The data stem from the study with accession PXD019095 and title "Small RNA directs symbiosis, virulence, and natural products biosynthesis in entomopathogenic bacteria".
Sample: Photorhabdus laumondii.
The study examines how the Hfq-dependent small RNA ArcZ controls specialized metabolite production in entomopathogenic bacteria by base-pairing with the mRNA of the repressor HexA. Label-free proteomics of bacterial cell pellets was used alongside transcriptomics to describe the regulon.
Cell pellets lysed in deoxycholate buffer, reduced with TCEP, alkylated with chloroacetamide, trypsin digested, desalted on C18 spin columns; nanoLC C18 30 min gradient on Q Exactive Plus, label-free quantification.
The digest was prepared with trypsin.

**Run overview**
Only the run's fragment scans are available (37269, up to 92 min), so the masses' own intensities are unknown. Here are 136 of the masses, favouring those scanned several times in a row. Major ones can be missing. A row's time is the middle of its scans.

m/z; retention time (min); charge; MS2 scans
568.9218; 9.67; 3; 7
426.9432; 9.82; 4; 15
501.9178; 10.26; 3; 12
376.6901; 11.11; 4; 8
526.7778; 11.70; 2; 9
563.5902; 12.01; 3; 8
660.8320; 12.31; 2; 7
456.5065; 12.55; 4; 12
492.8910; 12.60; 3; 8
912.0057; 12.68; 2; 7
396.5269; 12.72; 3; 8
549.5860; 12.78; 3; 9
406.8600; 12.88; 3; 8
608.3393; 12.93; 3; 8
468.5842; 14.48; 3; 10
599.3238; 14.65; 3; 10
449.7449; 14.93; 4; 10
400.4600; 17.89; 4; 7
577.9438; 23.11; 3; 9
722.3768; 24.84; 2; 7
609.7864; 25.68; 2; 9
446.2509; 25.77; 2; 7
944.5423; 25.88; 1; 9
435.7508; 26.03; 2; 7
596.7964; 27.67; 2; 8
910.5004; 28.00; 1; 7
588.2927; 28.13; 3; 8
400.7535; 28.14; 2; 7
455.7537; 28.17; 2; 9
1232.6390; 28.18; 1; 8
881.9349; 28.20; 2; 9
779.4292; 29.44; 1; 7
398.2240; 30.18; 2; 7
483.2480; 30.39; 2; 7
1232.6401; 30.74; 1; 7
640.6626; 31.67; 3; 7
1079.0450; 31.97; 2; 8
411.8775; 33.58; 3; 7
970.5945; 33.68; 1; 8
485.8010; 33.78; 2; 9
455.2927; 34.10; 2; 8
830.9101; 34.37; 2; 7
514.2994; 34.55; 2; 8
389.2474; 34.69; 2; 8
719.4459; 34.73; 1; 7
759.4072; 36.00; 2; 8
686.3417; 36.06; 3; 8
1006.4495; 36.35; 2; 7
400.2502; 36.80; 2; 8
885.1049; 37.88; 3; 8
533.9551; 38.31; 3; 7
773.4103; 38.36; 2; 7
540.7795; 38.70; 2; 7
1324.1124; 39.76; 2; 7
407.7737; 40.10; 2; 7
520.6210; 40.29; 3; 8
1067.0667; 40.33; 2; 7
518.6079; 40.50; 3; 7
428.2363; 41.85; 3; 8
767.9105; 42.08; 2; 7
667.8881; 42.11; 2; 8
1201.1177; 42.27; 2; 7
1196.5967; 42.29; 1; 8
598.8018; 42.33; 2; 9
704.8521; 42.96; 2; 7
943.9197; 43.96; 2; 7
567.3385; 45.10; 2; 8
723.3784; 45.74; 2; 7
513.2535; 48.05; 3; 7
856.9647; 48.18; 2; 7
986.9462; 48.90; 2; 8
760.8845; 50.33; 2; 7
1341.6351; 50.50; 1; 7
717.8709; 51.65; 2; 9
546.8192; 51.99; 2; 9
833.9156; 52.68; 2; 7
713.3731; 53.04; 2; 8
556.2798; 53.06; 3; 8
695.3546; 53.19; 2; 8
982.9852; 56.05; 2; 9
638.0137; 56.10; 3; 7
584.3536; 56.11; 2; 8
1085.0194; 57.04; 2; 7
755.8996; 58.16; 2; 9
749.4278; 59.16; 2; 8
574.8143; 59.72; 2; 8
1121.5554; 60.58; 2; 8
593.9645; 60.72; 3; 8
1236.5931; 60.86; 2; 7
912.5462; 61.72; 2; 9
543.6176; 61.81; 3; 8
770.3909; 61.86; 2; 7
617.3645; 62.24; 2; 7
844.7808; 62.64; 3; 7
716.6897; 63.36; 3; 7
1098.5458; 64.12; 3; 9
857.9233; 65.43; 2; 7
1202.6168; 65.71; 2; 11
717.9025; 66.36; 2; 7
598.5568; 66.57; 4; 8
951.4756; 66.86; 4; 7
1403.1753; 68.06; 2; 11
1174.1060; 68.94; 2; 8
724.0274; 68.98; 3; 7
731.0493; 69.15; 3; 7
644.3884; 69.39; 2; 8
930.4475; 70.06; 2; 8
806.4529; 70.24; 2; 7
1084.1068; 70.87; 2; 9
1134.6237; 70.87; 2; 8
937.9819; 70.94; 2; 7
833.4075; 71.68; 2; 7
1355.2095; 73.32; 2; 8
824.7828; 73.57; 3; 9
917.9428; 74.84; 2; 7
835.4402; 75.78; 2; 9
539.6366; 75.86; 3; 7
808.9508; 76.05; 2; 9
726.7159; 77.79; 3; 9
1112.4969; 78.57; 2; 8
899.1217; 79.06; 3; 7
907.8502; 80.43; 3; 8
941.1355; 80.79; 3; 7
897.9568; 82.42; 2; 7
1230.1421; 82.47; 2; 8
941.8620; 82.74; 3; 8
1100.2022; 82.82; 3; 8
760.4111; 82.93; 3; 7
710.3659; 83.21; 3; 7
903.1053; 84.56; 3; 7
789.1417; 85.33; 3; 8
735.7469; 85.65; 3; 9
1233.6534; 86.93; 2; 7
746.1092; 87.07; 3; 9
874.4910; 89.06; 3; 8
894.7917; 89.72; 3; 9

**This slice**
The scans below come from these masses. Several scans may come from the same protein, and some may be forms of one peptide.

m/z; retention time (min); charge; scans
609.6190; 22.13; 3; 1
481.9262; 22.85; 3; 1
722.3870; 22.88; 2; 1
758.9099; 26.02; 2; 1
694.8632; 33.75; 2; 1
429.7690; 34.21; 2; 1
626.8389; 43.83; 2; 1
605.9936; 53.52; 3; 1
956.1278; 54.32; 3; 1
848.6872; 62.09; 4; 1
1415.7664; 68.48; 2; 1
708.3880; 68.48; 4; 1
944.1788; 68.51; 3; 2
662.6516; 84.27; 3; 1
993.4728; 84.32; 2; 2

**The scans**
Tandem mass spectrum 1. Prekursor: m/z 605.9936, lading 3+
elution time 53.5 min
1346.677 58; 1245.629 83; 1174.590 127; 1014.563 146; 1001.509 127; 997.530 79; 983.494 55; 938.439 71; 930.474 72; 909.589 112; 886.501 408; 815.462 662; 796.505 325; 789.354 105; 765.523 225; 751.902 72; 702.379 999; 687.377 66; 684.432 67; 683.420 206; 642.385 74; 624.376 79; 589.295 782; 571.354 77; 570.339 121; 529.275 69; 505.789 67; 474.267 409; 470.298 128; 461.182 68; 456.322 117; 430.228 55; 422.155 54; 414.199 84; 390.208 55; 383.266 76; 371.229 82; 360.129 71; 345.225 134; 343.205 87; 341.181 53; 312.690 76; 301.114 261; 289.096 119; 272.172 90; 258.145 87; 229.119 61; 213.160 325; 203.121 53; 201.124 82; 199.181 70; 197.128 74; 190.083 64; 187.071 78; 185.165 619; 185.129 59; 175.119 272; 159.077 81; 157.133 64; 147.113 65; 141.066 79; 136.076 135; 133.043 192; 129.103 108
Possible peptides:
- IVTGVTAC[Carbamidomethyl]QALLDEAVR - 99%
Source protein: GTP cyclohydrolase 1 type 2 homolog (GPY51_02800, A0A6L9JFN7)
Assigned peaks: 133.043 (imm. C(cam)), 141.066 (int TG-H2O), 157.133 (int AL-CO), 159.077 (int TG), 175.119 (y1), 185.129 (int AL), 185.165 (a2), 201.124 (int VT), 213.160 (b2), 229.119 (int LD), 258.145 (int VTG), 289.096 (int C[Carbamidomethyl]Q), 345.225 (y3), 360.129 (int AC[Carbamidomethyl]Q), 371.229 (b4), 461.182 (int TAC[Carbamidomethyl]Q), 470.298 (b5), 474.267 (y4), 589.295 (y5), 624.376 (b7-H2O), 642.385 (b7), 702.379 (y6), 815.462 (y7), 886.501 (y8), 930.474 (b9), 983.494 (b10-H2O), 997.530 (y9-NH3), 1001.509 (b10), 1014.563 (y9), 1174.590 (y10), 1245.629 (y11), 1346.677 (y12)

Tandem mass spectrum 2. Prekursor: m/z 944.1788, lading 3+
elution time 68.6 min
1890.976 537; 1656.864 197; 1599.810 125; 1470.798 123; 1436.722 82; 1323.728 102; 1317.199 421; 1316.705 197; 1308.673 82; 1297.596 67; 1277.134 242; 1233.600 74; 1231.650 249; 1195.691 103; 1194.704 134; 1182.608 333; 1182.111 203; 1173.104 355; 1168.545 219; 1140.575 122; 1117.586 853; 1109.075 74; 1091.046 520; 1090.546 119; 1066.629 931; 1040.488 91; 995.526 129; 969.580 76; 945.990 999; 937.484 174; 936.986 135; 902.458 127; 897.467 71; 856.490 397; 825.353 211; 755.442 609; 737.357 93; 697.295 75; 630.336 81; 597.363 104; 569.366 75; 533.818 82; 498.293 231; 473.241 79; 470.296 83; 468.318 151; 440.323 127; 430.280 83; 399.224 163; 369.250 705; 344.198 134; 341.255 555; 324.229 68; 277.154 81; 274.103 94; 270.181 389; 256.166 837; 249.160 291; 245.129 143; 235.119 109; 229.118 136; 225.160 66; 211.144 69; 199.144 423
Possible peptides:
- VVGLVEPFVPHGEFEQPITPVELAAR - 99%
Source protein: GTP cyclohydrolase 1 type 2 homolog (GPY51_02800, A0A6L9JFN7)
Assigned peaks: 199.144 (b2), 211.144 (int PI), 229.118 (int VE), 235.119 (int PH), 245.129 (int PF), 256.166 (b3), 270.181 (int VGL), 341.255 (a4), 344.198 (int PFV), 369.250 (b4), 399.224 (int GLVE), 430.280 (y4), 440.323 (a5), 468.318 (b5), 473.241 (int VEPF), 533.818 (y10++), 569.366 (a6), 597.363 (b6), 697.295 (int PHGEFE), 755.442 (y7), 856.490 (y8), 897.467 (y16++), 936.986 (y17-H2O++), 937.484 (y17-NH3++), 945.990 (y17++), 969.580 (y9), 995.526 (y18++), 1066.629 (y10), 1109.075 (y20-NH3++), 1117.586 (y20++), 1173.104 (y21-H2O++), 1182.111 (y21++), 1182.608 (y21++ 13C), 1316.705 (y24++), 1317.199 (y24++ 13C), 1323.728 (y12), 1470.798 (y13), 1656.864 (y15), 1890.976 (y17)

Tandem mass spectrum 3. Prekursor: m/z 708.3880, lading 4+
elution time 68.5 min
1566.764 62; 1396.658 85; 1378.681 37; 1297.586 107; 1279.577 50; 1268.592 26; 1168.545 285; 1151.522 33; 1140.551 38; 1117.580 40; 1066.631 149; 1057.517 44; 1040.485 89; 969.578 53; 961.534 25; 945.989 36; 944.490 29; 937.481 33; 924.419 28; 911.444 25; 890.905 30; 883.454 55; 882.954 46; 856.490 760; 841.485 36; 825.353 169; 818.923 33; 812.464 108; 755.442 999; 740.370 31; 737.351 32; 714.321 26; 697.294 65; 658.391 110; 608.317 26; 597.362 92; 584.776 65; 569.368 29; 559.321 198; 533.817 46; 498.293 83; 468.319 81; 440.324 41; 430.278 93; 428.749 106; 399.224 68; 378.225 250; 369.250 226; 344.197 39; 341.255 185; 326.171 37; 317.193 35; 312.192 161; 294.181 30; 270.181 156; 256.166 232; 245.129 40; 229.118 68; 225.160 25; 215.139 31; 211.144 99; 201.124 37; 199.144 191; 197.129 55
Same neutral mass as scan 2, at another charge and at about the same time. The peaks in common include that scan's y4, y7, y8, y9, y10, y10++, y17++ and y20++.
Possible peptides:
- VVGLVEPFVPHGEFEQPITPVELAAR - 99%
Source protein: GTP cyclohydrolase 1 type 2 homolog (GPY51_02800, A0A6L9JFN7)
Assigned peaks: 197.129 (int VP), 199.144 (b2), 201.124 (int VE-CO), 211.144 (int PI), 215.139 (int IT), 229.118 (int VE), 245.129 (int PF), 256.166 (b3), 270.181 (int VGL), 294.181 (int PIT-H2O), 312.192 (int PIT), 317.193 (y3), 326.171 (int VEP), 341.255 (a4), 344.197 (int PFV), 369.250 (b4), 378.225 (y7++), 399.224 (int GLVE), 428.749 (y8++), 430.278 (y4), 440.324 (a5), 468.319 (b5), 533.817 (y10++), 559.321 (y5), 569.368 (a6), 597.362 (b6), 658.391 (y6), 697.294 (int PHGEFE), 755.442 (y7), 818.923 (b15++), 841.485 (b8), 856.490 (y8), 882.954 (b16++), 883.454 (b16++ 13C), 937.481 (y17-NH3++), 945.989 (y17++), 969.578 (y9), 1066.631 (y10), 1117.580 (y20++)

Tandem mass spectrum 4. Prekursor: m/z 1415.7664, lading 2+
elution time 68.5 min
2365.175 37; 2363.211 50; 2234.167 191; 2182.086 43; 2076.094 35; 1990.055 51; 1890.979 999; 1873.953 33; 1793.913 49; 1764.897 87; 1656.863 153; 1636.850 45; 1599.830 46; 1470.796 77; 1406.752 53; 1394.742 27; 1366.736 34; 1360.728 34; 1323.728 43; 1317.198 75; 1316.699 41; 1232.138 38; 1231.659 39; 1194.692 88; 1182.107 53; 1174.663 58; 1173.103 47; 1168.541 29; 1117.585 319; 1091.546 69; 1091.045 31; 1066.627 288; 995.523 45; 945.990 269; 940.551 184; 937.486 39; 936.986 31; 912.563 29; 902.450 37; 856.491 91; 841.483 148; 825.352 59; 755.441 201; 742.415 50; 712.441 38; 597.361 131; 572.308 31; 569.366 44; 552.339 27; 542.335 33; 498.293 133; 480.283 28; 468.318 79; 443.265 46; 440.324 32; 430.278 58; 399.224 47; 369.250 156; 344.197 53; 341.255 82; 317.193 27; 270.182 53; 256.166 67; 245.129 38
The same neutral mass as scan 2, in a different charge state and at about the same time. The peaks in common include that scan's y13, y15, y17, y17++, y18++, y20++, y21++ and y24++.
Possible peptides:
- VVGLVEPFVPHGEFEQPITPVELAAR - 99%
Source protein: GTP cyclohydrolase 1 type 2 homolog (GPY51_02800, A0A6L9JFN7)
Assigned peaks: 245.129 (int PF), 256.166 (b3), 270.182 (int VGL), 317.193 (y3), 341.255 (a4), 344.197 (int PFV), 369.250 (b4), 399.224 (int GLVE), 430.278 (y4), 440.324 (a5), 468.318 (b5), 569.366 (a6), 597.361 (b6), 755.441 (y7), 841.483 (b8), 856.491 (y8), 912.563 (a9), 936.986 (y17-H2O++), 937.486 (y17-NH3++), 940.551 (b9), 945.990 (y17++), 995.523 (y18++), 1066.627 (y10), 1117.585 (y20++), 1173.103 (y21-H2O++), 1174.663 (b11), 1182.107 (y21++), 1194.692 (y11), 1316.699 (y24++), 1317.198 (y24++ 13C), 1323.728 (y12), 1360.728 (b13), 1406.752 (prec-H2O++), 1470.796 (y13), 1599.830 (y14), 1636.850 (b15), 1656.863 (y15), 1764.897 (b16), 1793.913 (y16), 1873.953 (y17-NH3), 1890.979 (y17), 1990.055 (y18), 2076.094 (b19), 2234.167 (y20), 2363.211 (y21)

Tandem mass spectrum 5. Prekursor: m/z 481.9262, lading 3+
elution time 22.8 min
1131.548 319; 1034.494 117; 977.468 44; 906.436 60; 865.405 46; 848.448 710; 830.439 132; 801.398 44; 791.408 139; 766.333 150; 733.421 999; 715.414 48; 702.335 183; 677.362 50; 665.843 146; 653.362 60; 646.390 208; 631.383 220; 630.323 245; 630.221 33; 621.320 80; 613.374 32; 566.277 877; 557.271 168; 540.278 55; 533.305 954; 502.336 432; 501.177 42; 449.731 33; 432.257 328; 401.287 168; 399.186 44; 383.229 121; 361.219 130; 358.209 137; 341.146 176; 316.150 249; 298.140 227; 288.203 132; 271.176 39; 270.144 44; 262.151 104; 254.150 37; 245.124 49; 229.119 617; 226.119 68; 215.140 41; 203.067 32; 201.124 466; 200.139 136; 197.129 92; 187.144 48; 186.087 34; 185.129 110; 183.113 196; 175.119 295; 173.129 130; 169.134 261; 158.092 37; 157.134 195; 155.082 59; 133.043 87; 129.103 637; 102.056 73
Possible peptides:
- IAKPGADC[Carbamidomethyl]ETLIR - 99%
Source protein: Holliday junction branch migration complex subunit RuvA (ruvA, Q7N548)
Assigned peaks: 102.056 (imm. E), 133.043 (imm. C(cam)), 157.134 (a2), 158.092 (y1-NH3), 175.119 (y1), 185.129 (b2), 197.129 (b4-NH3++), 226.119 (int PGA), 271.176 (y2-NH3), 288.203 (y2), 341.146 (int PGAD), 401.287 (y3), 501.177 (int PGADC[Carbamidomethyl]), 502.336 (y4), 557.271 (y10-H2O++), 566.277 (y10++), 613.374 (y5-H2O), 621.320 (y11-H2O++), 630.221 (int PGADC[Carbamidomethyl]E), 630.323 (y11++), 631.383 (y5), 653.362 (b7), 665.843 (y12++), 791.408 (y6), 906.436 (y7), 977.468 (y8), 1034.494 (y9), 1131.548 (y10)
Another precursor seems to contribute: IDSLTAVSR [z=2] - 229.119 (b2), 262.151 (y2), 316.150 (b3), 361.219 (y3), 432.257 (y4), 533.305 (y5), 646.390 (y6), 733.421 (y7), 848.448 (y8)

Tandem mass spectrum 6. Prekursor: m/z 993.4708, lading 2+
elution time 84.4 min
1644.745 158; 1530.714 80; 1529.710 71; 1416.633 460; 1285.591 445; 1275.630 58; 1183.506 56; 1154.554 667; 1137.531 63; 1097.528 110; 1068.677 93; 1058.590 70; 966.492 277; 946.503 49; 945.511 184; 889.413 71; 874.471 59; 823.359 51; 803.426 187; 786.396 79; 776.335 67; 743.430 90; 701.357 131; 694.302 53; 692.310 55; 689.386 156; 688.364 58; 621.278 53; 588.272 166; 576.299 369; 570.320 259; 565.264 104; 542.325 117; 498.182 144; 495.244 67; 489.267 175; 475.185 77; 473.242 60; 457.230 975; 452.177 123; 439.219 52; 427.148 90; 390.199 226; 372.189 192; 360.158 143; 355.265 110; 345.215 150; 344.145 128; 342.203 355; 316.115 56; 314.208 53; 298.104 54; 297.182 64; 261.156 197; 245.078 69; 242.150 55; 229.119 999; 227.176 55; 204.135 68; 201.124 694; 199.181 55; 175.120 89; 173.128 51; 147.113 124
Possible peptides:
- DLIDIMMGMYNLSVENK - 99%
Source protein: Homocitrate synthase (GPY51_18845, A0A6L9JND3)
Assigned peaks: 147.113 (y1), 199.181 (int LI-CO), 201.124 (a2), 227.176 (int LI), 229.119 (b2), 261.156 (y2), 314.208 (a3), 342.203 (b3), 360.158 (int DIM), 372.189 (y3-H2O), 390.199 (y3), 439.219 (b4-H2O), 457.230 (b4), 473.242 (int IDIM), 489.267 (y4), 576.299 (y5), 689.386 (y6), 701.357 (b6), 786.396 (y7-NH3), 803.426 (y7), 889.413 (b8), 966.492 (y8), 1097.528 (y9), 1137.531 (y10-NH3), 1154.554 (y10), 1285.591 (y11), 1416.633 (y12), 1529.710 (y13), 1530.714 (y13 13C), 1644.745 (y14)

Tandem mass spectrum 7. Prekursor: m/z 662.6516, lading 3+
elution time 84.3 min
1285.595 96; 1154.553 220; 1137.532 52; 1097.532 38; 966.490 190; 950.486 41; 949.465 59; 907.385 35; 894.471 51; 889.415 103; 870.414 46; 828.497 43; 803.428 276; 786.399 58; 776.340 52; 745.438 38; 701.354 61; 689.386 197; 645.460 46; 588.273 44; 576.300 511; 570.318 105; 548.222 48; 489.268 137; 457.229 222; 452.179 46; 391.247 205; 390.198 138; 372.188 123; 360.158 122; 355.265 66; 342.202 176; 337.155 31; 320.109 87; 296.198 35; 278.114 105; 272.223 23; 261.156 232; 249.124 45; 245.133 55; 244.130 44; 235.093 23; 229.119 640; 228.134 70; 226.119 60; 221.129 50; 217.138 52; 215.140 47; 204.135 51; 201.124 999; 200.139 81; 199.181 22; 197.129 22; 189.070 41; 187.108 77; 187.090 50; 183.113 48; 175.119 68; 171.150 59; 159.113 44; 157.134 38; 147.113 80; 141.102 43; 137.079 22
Same neutral mass as scan 6, in a different charge state and at about the same time. Shared peaks include scan 6's y4, y5, y6, y7, y8, y9, y10 and y11.
Possible peptides:
- DLIDIMMGMYNLSVENK - 99%
Source protein: Homocitrate synthase (GPY51_18845, A0A6L9JND3)
Assigned peaks: 147.113 (y1), 159.113 (int SV-CO), 187.090 (y3-NH3++), 187.108 (int SV), 189.070 (int MG), 200.139 (int NL-CO), 201.124 (a2), 217.138 (int IM-CO), 228.134 (int NL), 229.119 (b2), 244.130 (y2-NH3), 245.133 (int IM), 261.156 (y2), 278.114 (int YN), 320.109 (int MMG), 342.202 (b3), 360.158 (int DIM), 372.188 (y3-H2O), 390.198 (y3), 457.229 (b4), 489.268 (y4), 570.318 (b5), 576.300 (y5), 689.386 (y6), 701.354 (b6), 786.399 (y7-NH3), 803.428 (y7), 870.414 (y15-H2O++), 889.415 (b8), 949.465 (y8-NH3), 966.490 (y8), 1097.532 (y9), 1137.532 (y10-NH3), 1154.553 (y10), 1285.595 (y11)

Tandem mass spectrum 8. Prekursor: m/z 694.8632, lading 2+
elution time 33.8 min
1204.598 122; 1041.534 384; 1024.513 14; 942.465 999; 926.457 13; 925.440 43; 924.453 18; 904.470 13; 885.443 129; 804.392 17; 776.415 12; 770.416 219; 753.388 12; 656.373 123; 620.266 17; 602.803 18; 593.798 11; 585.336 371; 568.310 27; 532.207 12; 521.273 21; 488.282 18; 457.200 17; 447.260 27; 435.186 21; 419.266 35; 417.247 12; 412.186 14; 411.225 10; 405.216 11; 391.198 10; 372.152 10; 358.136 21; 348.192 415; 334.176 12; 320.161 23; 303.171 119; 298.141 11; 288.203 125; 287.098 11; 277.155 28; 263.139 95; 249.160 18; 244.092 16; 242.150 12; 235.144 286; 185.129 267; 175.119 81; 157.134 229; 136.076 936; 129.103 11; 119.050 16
Possible peptides:
- ALYVGDNAPAEIR - 99%
Source protein: GTP cyclohydrolase 1 type 2 homolog (GPY51_02800, A0A6L9JFN7)
Assigned peaks: 136.076 (imm. Y), 157.134 (a2), 175.119 (y1), 185.129 (b2), 235.144 (int YV-CO), 249.160 (int LY-CO), 263.139 (int YV), 277.155 (int LY), 287.098 (int GDN), 288.203 (y2), 298.141 (int PAE), 320.161 (int YVG), 348.192 (b3), 358.136 (int GDNA), 411.225 (int PAEI), 417.247 (y3), 419.266 (a4), 435.186 (int YVGD), 447.260 (b4), 488.282 (y4), 521.273 (y10++), 568.310 (y5-NH3), 585.336 (y5), 593.798 (y11-H2O++), 602.803 (y11++), 656.373 (y6), 753.388 (y7-NH3), 770.416 (y7), 804.392 (b8), 885.443 (y8), 924.453 (y9-H2O), 925.440 (y9-NH3), 926.457 (y9-NH3 13C), 942.465 (y9), 1024.513 (y10-NH3), 1041.534 (y10), 1204.598 (y11)

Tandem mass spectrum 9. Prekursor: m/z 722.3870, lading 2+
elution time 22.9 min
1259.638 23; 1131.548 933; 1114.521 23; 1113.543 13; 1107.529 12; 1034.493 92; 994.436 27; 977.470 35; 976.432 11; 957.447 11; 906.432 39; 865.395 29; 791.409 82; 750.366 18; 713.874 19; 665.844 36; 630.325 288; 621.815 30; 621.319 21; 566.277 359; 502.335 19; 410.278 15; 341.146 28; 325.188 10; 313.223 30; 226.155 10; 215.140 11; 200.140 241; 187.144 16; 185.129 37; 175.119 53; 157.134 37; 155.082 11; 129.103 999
The same neutral mass as scan 5, in a different charge state and at about the same time. Shared peaks include scan 5's y6, y7, y8, y9, y10, y10++, y11++ and y12++.
Possible peptides:
- IAKPGADC[Carbamidomethyl]ETLIR - 99%
Source protein: Holliday junction branch migration complex subunit RuvA (ruvA, Q7N548)
Assigned peaks: 155.082 (int PG), 157.134 (a2), 175.119 (y1), 185.129 (b2), 187.144 (int TL-CO), 200.140 (int AK), 215.140 (int TL), 226.155 (int KP), 313.223 (b3), 341.146 (int PGAD), 410.278 (b4), 502.335 (y4), 566.277 (y10++), 621.319 (y11-H2O++), 621.815 (y11-NH3++), 630.325 (y11++), 665.844 (y12++), 713.874 (prec-NH3++), 791.409 (y6), 906.432 (y7), 977.470 (y8), 1034.493 (y9), 1113.543 (y10-H2O), 1114.521 (y10-NH3), 1131.548 (y10), 1259.638 (y11)

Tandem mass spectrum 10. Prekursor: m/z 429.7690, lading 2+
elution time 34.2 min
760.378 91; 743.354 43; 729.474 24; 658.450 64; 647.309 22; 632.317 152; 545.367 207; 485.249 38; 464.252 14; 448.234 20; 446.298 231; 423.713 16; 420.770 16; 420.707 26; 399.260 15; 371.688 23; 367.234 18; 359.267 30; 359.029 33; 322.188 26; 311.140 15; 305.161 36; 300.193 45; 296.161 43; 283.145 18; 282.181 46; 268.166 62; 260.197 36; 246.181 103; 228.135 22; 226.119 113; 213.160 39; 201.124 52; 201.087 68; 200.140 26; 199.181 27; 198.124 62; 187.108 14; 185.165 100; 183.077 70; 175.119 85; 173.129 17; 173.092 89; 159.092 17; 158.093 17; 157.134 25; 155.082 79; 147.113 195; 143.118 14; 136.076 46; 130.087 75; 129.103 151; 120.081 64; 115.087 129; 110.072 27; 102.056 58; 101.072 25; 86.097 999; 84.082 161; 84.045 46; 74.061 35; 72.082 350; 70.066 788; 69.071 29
Possible peptides:
- EAIVSLVK - 99%
Source protein: Holliday junction branch migration complex subunit RuvA (ruvA, Q7N548)
Assigned peaks: 72.082 (imm. V), 84.045 (imm. E-H2O), 84.082 (imm. K-NH3), 86.097 (imm. L/I), 102.056 (a1), 129.103 (y1-H2O), 130.087 (y1-NH3), 147.113 (y1), 173.092 (a2), 173.129 (int SL-CO), 183.077 (b2-H2O), 185.165 (int IV-CO), 187.108 (int VS), 201.087 (b2), 201.124 (int SL), 213.160 (int IV), 246.181 (y2), 282.181 (int IVS-H2O), 296.161 (b3-H2O), 300.193 (int IVS), 359.267 (y3), 399.260 (int VSLV), 446.298 (y4), 545.367 (y5), 658.450 (y6)

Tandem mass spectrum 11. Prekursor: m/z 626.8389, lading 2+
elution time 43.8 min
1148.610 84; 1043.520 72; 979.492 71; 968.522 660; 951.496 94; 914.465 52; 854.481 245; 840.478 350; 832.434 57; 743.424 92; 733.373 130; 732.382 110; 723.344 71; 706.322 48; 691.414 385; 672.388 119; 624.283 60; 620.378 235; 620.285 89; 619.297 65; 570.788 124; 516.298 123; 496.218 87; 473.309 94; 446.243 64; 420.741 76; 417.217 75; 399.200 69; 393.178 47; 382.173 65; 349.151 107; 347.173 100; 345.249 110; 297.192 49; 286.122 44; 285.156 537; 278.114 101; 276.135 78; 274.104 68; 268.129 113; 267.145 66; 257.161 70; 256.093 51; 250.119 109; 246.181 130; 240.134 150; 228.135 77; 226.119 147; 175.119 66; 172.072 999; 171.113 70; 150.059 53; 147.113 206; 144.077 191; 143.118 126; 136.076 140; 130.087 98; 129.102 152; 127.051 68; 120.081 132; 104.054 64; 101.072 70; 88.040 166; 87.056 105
Possible peptides:
- NGINYAFQVVK - 99%
Source protein: Homocitrate synthase (GPY51_18845, A0A6L9JND3)
Assigned peaks: 87.056 (a1), 101.072 (imm. Q), 120.081 (imm. F), 129.102 (y1-H2O), 130.087 (y1-NH3), 136.076 (imm. Y), 143.118 (int GI-CO), 144.077 (a2), 147.113 (y1), 171.113 (int GI), 172.072 (b2), 228.135 (int IN), 246.181 (y2), 250.119 (int NY-CO), 257.161 (a3), 267.145 (b3-H2O), 268.129 (b3-NH3), 276.135 (int FQ), 278.114 (int NY), 285.156 (b3), 345.249 (y3), 347.173 (int AFQ), 349.151 (int NYA), 382.173 (b4-NH3), 399.200 (b4), 446.243 (int AFQV), 473.309 (y4), 496.218 (int NYAF), 620.378 (y5), 691.414 (y6), 854.481 (y7), 951.496 (y8-NH3), 968.522 (y8)
Another precursor seems to contribute: QEQQKPGMLPAGVPLMR [z=3] - 175.119 (y1), 516.298 (y4), 672.388 (y6), 743.424 (y7), 840.478 (y8)

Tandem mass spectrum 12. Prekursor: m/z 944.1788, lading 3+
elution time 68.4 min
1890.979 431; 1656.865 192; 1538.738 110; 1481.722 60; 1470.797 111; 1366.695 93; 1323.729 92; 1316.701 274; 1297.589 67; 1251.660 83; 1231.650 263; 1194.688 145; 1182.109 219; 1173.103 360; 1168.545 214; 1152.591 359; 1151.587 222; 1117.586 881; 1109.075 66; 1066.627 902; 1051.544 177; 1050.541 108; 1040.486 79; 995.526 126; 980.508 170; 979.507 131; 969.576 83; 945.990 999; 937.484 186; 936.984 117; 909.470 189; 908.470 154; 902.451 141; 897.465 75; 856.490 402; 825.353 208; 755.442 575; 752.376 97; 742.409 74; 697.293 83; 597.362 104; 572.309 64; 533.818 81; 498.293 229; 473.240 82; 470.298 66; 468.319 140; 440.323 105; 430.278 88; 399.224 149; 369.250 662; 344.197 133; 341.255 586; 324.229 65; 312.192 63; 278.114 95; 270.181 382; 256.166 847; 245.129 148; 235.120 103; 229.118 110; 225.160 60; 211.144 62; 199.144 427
Same precursor as scan 2 and at about the same time. The peaks in common include that scan's y15, y16++, y17, y17++, y18++, y20++, y21++ and y24++.
Possible peptides:
- VVGLVEPFVPHGEFEQPITPVELAAR - 99%
Source protein: GTP cyclohydrolase 1 type 2 homolog (GPY51_02800, A0A6L9JFN7)
Assigned peaks: 199.144 (b2), 211.144 (int PI), 229.118 (int VE), 235.120 (int PH), 245.129 (int PF), 256.166 (b3), 270.181 (int VGL), 312.192 (int PIT), 341.255 (a4), 344.197 (int PFV), 369.250 (b4), 399.224 (int GLVE), 430.278 (y4), 440.323 (a5), 468.319 (b5), 473.240 (int VEPF), 533.818 (y10++), 597.362 (b6), 697.293 (int PHGEFE), 755.442 (y7), 856.490 (y8), 897.465 (y16++), 936.984 (y17-H2O++), 937.484 (y17-NH3++), 945.990 (y17++), 969.576 (y9), 979.507 (b18-NH3++), 995.526 (y18++), 1066.627 (y10), 1109.075 (y20-NH3++), 1117.586 (y20++), 1173.103 (y21-H2O++), 1182.109 (y21++), 1194.688 (y11), 1316.701 (y24++), 1323.729 (y12), 1470.797 (y13), 1656.865 (y15), 1890.979 (y17)

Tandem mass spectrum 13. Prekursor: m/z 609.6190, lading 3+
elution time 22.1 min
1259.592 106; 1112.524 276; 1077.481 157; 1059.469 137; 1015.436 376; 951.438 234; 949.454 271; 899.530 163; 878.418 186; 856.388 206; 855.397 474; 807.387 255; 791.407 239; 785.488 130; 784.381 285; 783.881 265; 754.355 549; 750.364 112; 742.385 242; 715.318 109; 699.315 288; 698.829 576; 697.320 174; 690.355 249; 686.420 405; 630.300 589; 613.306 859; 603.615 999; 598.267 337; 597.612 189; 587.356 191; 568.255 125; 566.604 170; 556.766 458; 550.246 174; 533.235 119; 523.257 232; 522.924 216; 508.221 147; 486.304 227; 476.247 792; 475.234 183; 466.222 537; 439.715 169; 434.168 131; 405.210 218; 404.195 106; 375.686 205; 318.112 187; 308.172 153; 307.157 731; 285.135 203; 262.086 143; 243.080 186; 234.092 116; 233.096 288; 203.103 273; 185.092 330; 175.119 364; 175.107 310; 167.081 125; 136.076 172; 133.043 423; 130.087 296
Possible peptides:
- EMGLHFYAAGHHATER - 99%
Source protein: GTP cyclohydrolase 1 type 2 homolog (GPY51_02800, A0A6L9JFN7)
Assigned peaks: 136.076 (imm. Y), 175.119 (y1), 233.096 (a2), 243.080 (b2-H2O), 285.135 (int HF), 307.157 (y5++), 308.172 (int GLH), 318.112 (b3), 375.686 (y6++), 404.195 (y7++), 405.210 (y3), 439.715 (y8++), 476.247 (y4), 522.924 (y14+++), 523.257 (y14+++ 13C), 550.246 (b5-H2O), 556.766 (y10++), 566.604 (y15+++), 568.255 (b5), 603.615 (prec-H2O+++), 613.306 (y5), 630.300 (y11++), 697.320 (b6-H2O), 698.829 (y12++), 715.318 (b6), 750.364 (y6), 783.881 (y14++), 784.381 (y14++ 13C), 807.387 (y7), 1059.469 (b10-H2O), 1077.481 (b10), 1112.524 (y10), 1259.592 (y11)
Another precursor seems to contribute: DGFNVVTPNKK [z=2] - 434.168 (b4), 486.304 (y4), 533.235 (b5), 587.356 (y5), 686.420 (y6), 785.488 (y7), 899.530 (y8)

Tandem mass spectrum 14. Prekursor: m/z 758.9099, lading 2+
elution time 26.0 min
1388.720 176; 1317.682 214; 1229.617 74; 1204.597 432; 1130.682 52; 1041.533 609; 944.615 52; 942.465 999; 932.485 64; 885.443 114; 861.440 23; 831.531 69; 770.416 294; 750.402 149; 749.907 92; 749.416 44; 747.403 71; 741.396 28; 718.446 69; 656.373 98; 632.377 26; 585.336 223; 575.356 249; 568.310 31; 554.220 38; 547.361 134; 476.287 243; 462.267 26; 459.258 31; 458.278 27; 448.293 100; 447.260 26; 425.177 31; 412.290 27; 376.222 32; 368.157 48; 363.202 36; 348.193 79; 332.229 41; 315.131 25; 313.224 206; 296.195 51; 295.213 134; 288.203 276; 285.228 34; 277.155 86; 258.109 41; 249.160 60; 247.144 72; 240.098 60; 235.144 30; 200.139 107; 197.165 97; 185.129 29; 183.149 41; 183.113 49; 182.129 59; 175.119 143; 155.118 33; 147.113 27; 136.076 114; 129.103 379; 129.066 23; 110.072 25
Compared with scan 8, this peptide measures about 128.09 Da heavier. The peaks in common include that scan's y2, y5, y6, y7, y8, y9, y10 and y11. Shifted by that mass: scan 8's b2 to 313.224 (b3 here), b3 to 476.287 (b4 here), b4 to 575.356 (b5 here), b8 to 932.485 (b9 here).
Possible peptides:
- KALYVGDNAPAEIR - 99%
Source protein: GTP cyclohydrolase 1 type 2 homolog (GPY51_02800, A0A6L9JFN7)
Assigned peaks: 136.076 (imm. Y), 175.119 (y1), 182.129 (b2-H2O), 183.113 (b2-NH3), 185.129 (int AL), 200.139 (b2), 249.160 (int LY-CO), 277.155 (int LY), 285.228 (a3), 288.203 (y2), 295.213 (b3-H2O), 296.195 (b3-NH3), 313.224 (b3), 348.193 (int ALY), 376.222 (int LYV), 447.260 (int ALYV), 448.293 (a4), 458.278 (b4-H2O), 459.258 (b4-NH3), 476.287 (b4), 547.361 (a5), 568.310 (y5-NH3), 575.356 (b5), 585.336 (y5), 632.377 (b6), 656.373 (y6), 747.403 (b7), 749.907 (prec-H2O++), 750.402 (prec-NH3++), 770.416 (y7), 861.440 (b8), 885.443 (y8), 932.485 (b9), 942.465 (y9), 1041.533 (y10), 1204.597 (y11), 1229.617 (b12), 1317.682 (y12), 1388.720 (y13)

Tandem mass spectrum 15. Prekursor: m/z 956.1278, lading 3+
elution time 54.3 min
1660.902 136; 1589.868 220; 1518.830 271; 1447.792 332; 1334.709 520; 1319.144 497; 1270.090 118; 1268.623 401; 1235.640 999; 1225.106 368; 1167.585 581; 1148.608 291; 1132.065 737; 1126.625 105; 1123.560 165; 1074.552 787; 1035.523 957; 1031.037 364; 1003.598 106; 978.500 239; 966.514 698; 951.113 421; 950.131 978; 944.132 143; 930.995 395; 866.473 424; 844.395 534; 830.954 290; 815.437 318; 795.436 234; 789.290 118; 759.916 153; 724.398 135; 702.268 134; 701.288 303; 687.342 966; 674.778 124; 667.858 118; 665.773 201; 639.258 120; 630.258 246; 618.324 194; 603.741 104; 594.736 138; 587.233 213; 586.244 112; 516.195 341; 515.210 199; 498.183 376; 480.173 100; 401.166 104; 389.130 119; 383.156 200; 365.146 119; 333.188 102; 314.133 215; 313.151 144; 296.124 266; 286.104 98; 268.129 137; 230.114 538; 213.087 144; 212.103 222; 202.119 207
Possible peptides:
- QTTSDADSEAEAAAALVSLGYKPQEASR - 99%
Source protein: Holliday junction branch migration complex subunit RuvA (ruvA, Q7N548)
Assigned peaks: 202.119 (a2), 212.103 (b2-H2O), 213.087 (b2-NH3), 230.114 (b2), 313.151 (b3-H2O), 314.133 (b3-NH3), 333.188 (y3), 389.130 (int SDAD), 401.166 (b4-NH3), 515.210 (b5-H2O), 516.195 (b5-NH3), 586.244 (b6-H2O), 587.233 (b6-NH3), 618.324 (y11++), 667.858 (y12++), 687.342 (y6), 724.398 (y13++), 759.916 (y14++), 789.290 (b8-NH3), 795.436 (y15++), 815.437 (y7), 830.954 (y16++), 866.473 (y17++), 930.995 (y18++), 950.131 (prec-H2O+++), 966.514 (y19++), 978.500 (y8), 1031.037 (y20++), 1035.523 (y9), 1074.552 (y21++), 1123.560 (y22-NH3++), 1132.065 (y22++), 1148.608 (y10), 1167.585 (y23++), 1225.106 (y24++), 1235.640 (y11), 1268.623 (y25++), 1319.144 (y26++), 1334.709 (y12), 1447.792 (y13), 1518.830 (y14), 1589.868 (y15), 1660.902 (y16)

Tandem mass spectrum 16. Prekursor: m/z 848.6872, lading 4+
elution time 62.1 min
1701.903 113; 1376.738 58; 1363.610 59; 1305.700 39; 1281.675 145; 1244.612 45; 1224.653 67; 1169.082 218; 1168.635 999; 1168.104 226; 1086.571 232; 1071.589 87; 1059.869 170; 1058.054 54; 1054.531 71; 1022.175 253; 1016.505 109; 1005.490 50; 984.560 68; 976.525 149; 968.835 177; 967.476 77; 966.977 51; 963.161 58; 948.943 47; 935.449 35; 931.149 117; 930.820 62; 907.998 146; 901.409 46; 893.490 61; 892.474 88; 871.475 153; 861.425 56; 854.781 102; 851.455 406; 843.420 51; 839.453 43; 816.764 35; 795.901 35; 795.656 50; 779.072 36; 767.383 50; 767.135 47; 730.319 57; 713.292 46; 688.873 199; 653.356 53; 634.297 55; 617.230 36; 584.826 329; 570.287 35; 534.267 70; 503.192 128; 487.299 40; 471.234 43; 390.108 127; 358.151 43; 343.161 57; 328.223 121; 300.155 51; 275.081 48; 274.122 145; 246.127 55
Possible peptides:
- TLLC[Carbamidomethyl]NDINLYGYHLPLDAHPSLGNNVQLAR - 99%
Source protein: GTP cyclohydrolase 1 type 2 homolog (GPY51_02800, A0A6L9JFN7)
Assigned peaks: 246.127 (int LC[Carbamidomethyl]-CO), 274.122 (int LC[Carbamidomethyl]), 275.081 (int C[Carbamidomethyl]N), 300.155 (int LDA), 328.223 (b3), 343.161 (int NDI), 358.151 (int GYH), 390.108 (int C[Carbamidomethyl]ND), 471.234 (int GYHL), 487.299 (y4), 503.192 (int LC[Carbamidomethyl]ND), 534.267 (int PLDAH), 584.826 (y11++), 653.356 (y12++), 688.873 (y13++), 779.072 (y21+++), 816.764 (y22+++), 851.455 (y16++), 854.781 (y23+++), 871.475 (y8), 892.474 (y24+++), 907.998 (y17++), 930.820 (y25+++), 931.149 (y25+++ 13C), 968.835 (y26+++), 976.525 (y18++), 984.560 (y9), 1022.175 (y27+++), 1058.054 (y19++), 1059.869 (y28+++), 1071.589 (y10), 1086.571 (y20++), 1168.104 (y21++), 1168.635 (y11), 1224.653 (y22++), 1281.675 (y23++), 1305.700 (y12), 1376.738 (y13), 1701.903 (y16)

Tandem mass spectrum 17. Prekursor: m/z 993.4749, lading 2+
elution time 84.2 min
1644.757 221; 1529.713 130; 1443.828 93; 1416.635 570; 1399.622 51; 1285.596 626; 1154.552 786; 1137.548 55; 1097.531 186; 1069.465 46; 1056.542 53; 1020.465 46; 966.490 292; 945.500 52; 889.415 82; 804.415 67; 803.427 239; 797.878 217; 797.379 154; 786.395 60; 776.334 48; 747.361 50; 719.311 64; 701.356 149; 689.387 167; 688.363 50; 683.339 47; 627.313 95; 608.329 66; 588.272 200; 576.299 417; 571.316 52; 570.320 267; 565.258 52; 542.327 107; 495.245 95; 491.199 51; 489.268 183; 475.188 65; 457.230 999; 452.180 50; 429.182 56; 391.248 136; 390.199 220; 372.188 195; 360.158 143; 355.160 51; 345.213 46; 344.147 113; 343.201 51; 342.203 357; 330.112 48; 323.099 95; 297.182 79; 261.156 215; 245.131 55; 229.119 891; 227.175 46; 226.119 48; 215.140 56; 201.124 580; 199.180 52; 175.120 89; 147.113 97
Same neutral mass as scan 7, in a different charge state and at about the same time. Recurring here: that scan's y4, y5, y6, y7, y8, y9, y10 and y11.
Possible peptides:
- DLIDIMMGMYNLSVENK - 99%
Source protein: Homocitrate synthase (GPY51_18845, A0A6L9JND3)
Assigned peaks: 147.113 (y1), 199.180 (int LI-CO), 201.124 (a2), 227.175 (int LI), 229.119 (b2), 245.131 (int IM), 261.156 (y2), 342.203 (b3), 343.201 (b3 13C), 360.158 (int DIM), 372.188 (y3-H2O), 390.199 (y3), 457.230 (b4), 489.268 (y4), 491.199 (int DIMM), 576.299 (y5), 683.339 (b6-H2O), 689.387 (y6), 701.356 (b6), 786.395 (y7-NH3), 803.427 (y7), 889.415 (b8), 966.490 (y8), 1020.465 (b9), 1097.531 (y9), 1154.552 (y10), 1285.596 (y11), 1416.635 (y12), 1529.713 (y13), 1644.757 (y14)

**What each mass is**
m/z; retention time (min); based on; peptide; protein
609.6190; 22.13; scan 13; EMGLHFYAAGHHATER; GTP cyclohydrolase 1 type 2 homolog (A0A6L9JFN7)
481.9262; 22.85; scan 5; IAKPGADC[Carbamidomethyl]ETLIR; ruvA
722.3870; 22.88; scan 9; IAKPGADC[Carbamidomethyl]ETLIR; ruvA
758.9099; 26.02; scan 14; KALYVGDNAPAEIR; GTP cyclohydrolase 1 type 2 homolog (A0A6L9JFN7)
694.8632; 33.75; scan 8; ALYVGDNAPAEIR; GTP cyclohydrolase 1 type 2 homolog (A0A6L9JFN7)
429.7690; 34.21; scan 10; EAIVSLVK; ruvA
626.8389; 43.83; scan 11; NGINYAFQVVK; Homocitrate synthase (A0A6L9JND3)
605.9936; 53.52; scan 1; IVTGVTAC[Carbamidomethyl]QALLDEAVR; GTP cyclohydrolase 1 type 2 homolog (A0A6L9JFN7)
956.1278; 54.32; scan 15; QTTSDADSEAEAAAALVSLGYKPQEASR; ruvA
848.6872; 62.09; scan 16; TLLC[Carbamidomethyl]NDINLYGYHLPLDAHPSLGNNVQLAR; GTP cyclohydrolase 1 type 2 homolog (A0A6L9JFN7)
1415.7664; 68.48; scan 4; VVGLVEPFVPHGEFEQPITPVELAAR; GTP cyclohydrolase 1 type 2 homolog (A0A6L9JFN7)
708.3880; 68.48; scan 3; VVGLVEPFVPHGEFEQPITPVELAAR; GTP cyclohydrolase 1 type 2 homolog (A0A6L9JFN7)
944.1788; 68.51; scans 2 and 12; VVGLVEPFVPHGEFEQPITPVELAAR; GTP cyclohydrolase 1 type 2 homolog (A0A6L9JFN7)
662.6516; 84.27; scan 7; DLIDIMMGMYNLSVENK; Homocitrate synthase (A0A6L9JND3)
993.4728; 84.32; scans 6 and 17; DLIDIMMGMYNLSVENK; Homocitrate synthase (A0A6L9JND3)

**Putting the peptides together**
- Scans 1, 2, 3, 4, 8, 12, 13, 14 and 16: 6 peptides of GTP cyclohydrolase 1 type 2 homolog (GPY51_02800, A0A6L9JFN7). These scans cover residues 38-54, 85-114, 120-145, 153-166 and 205-220 of its 247 residues.
- Scans 5, 9, 10 and 15: 3 peptides of Holliday junction branch migration complex subunit RuvA (ruvA, Q7N548). These scans cover residues 105-112, 154-181 and 186-198 of its 205 residues.
- Scans 6, 7, 11 and 17: 2 peptides of Homocitrate synthase (GPY51_18845, A0A6L9JND3). These scans cover residues 270-286 and 295-305 of its 312 residues.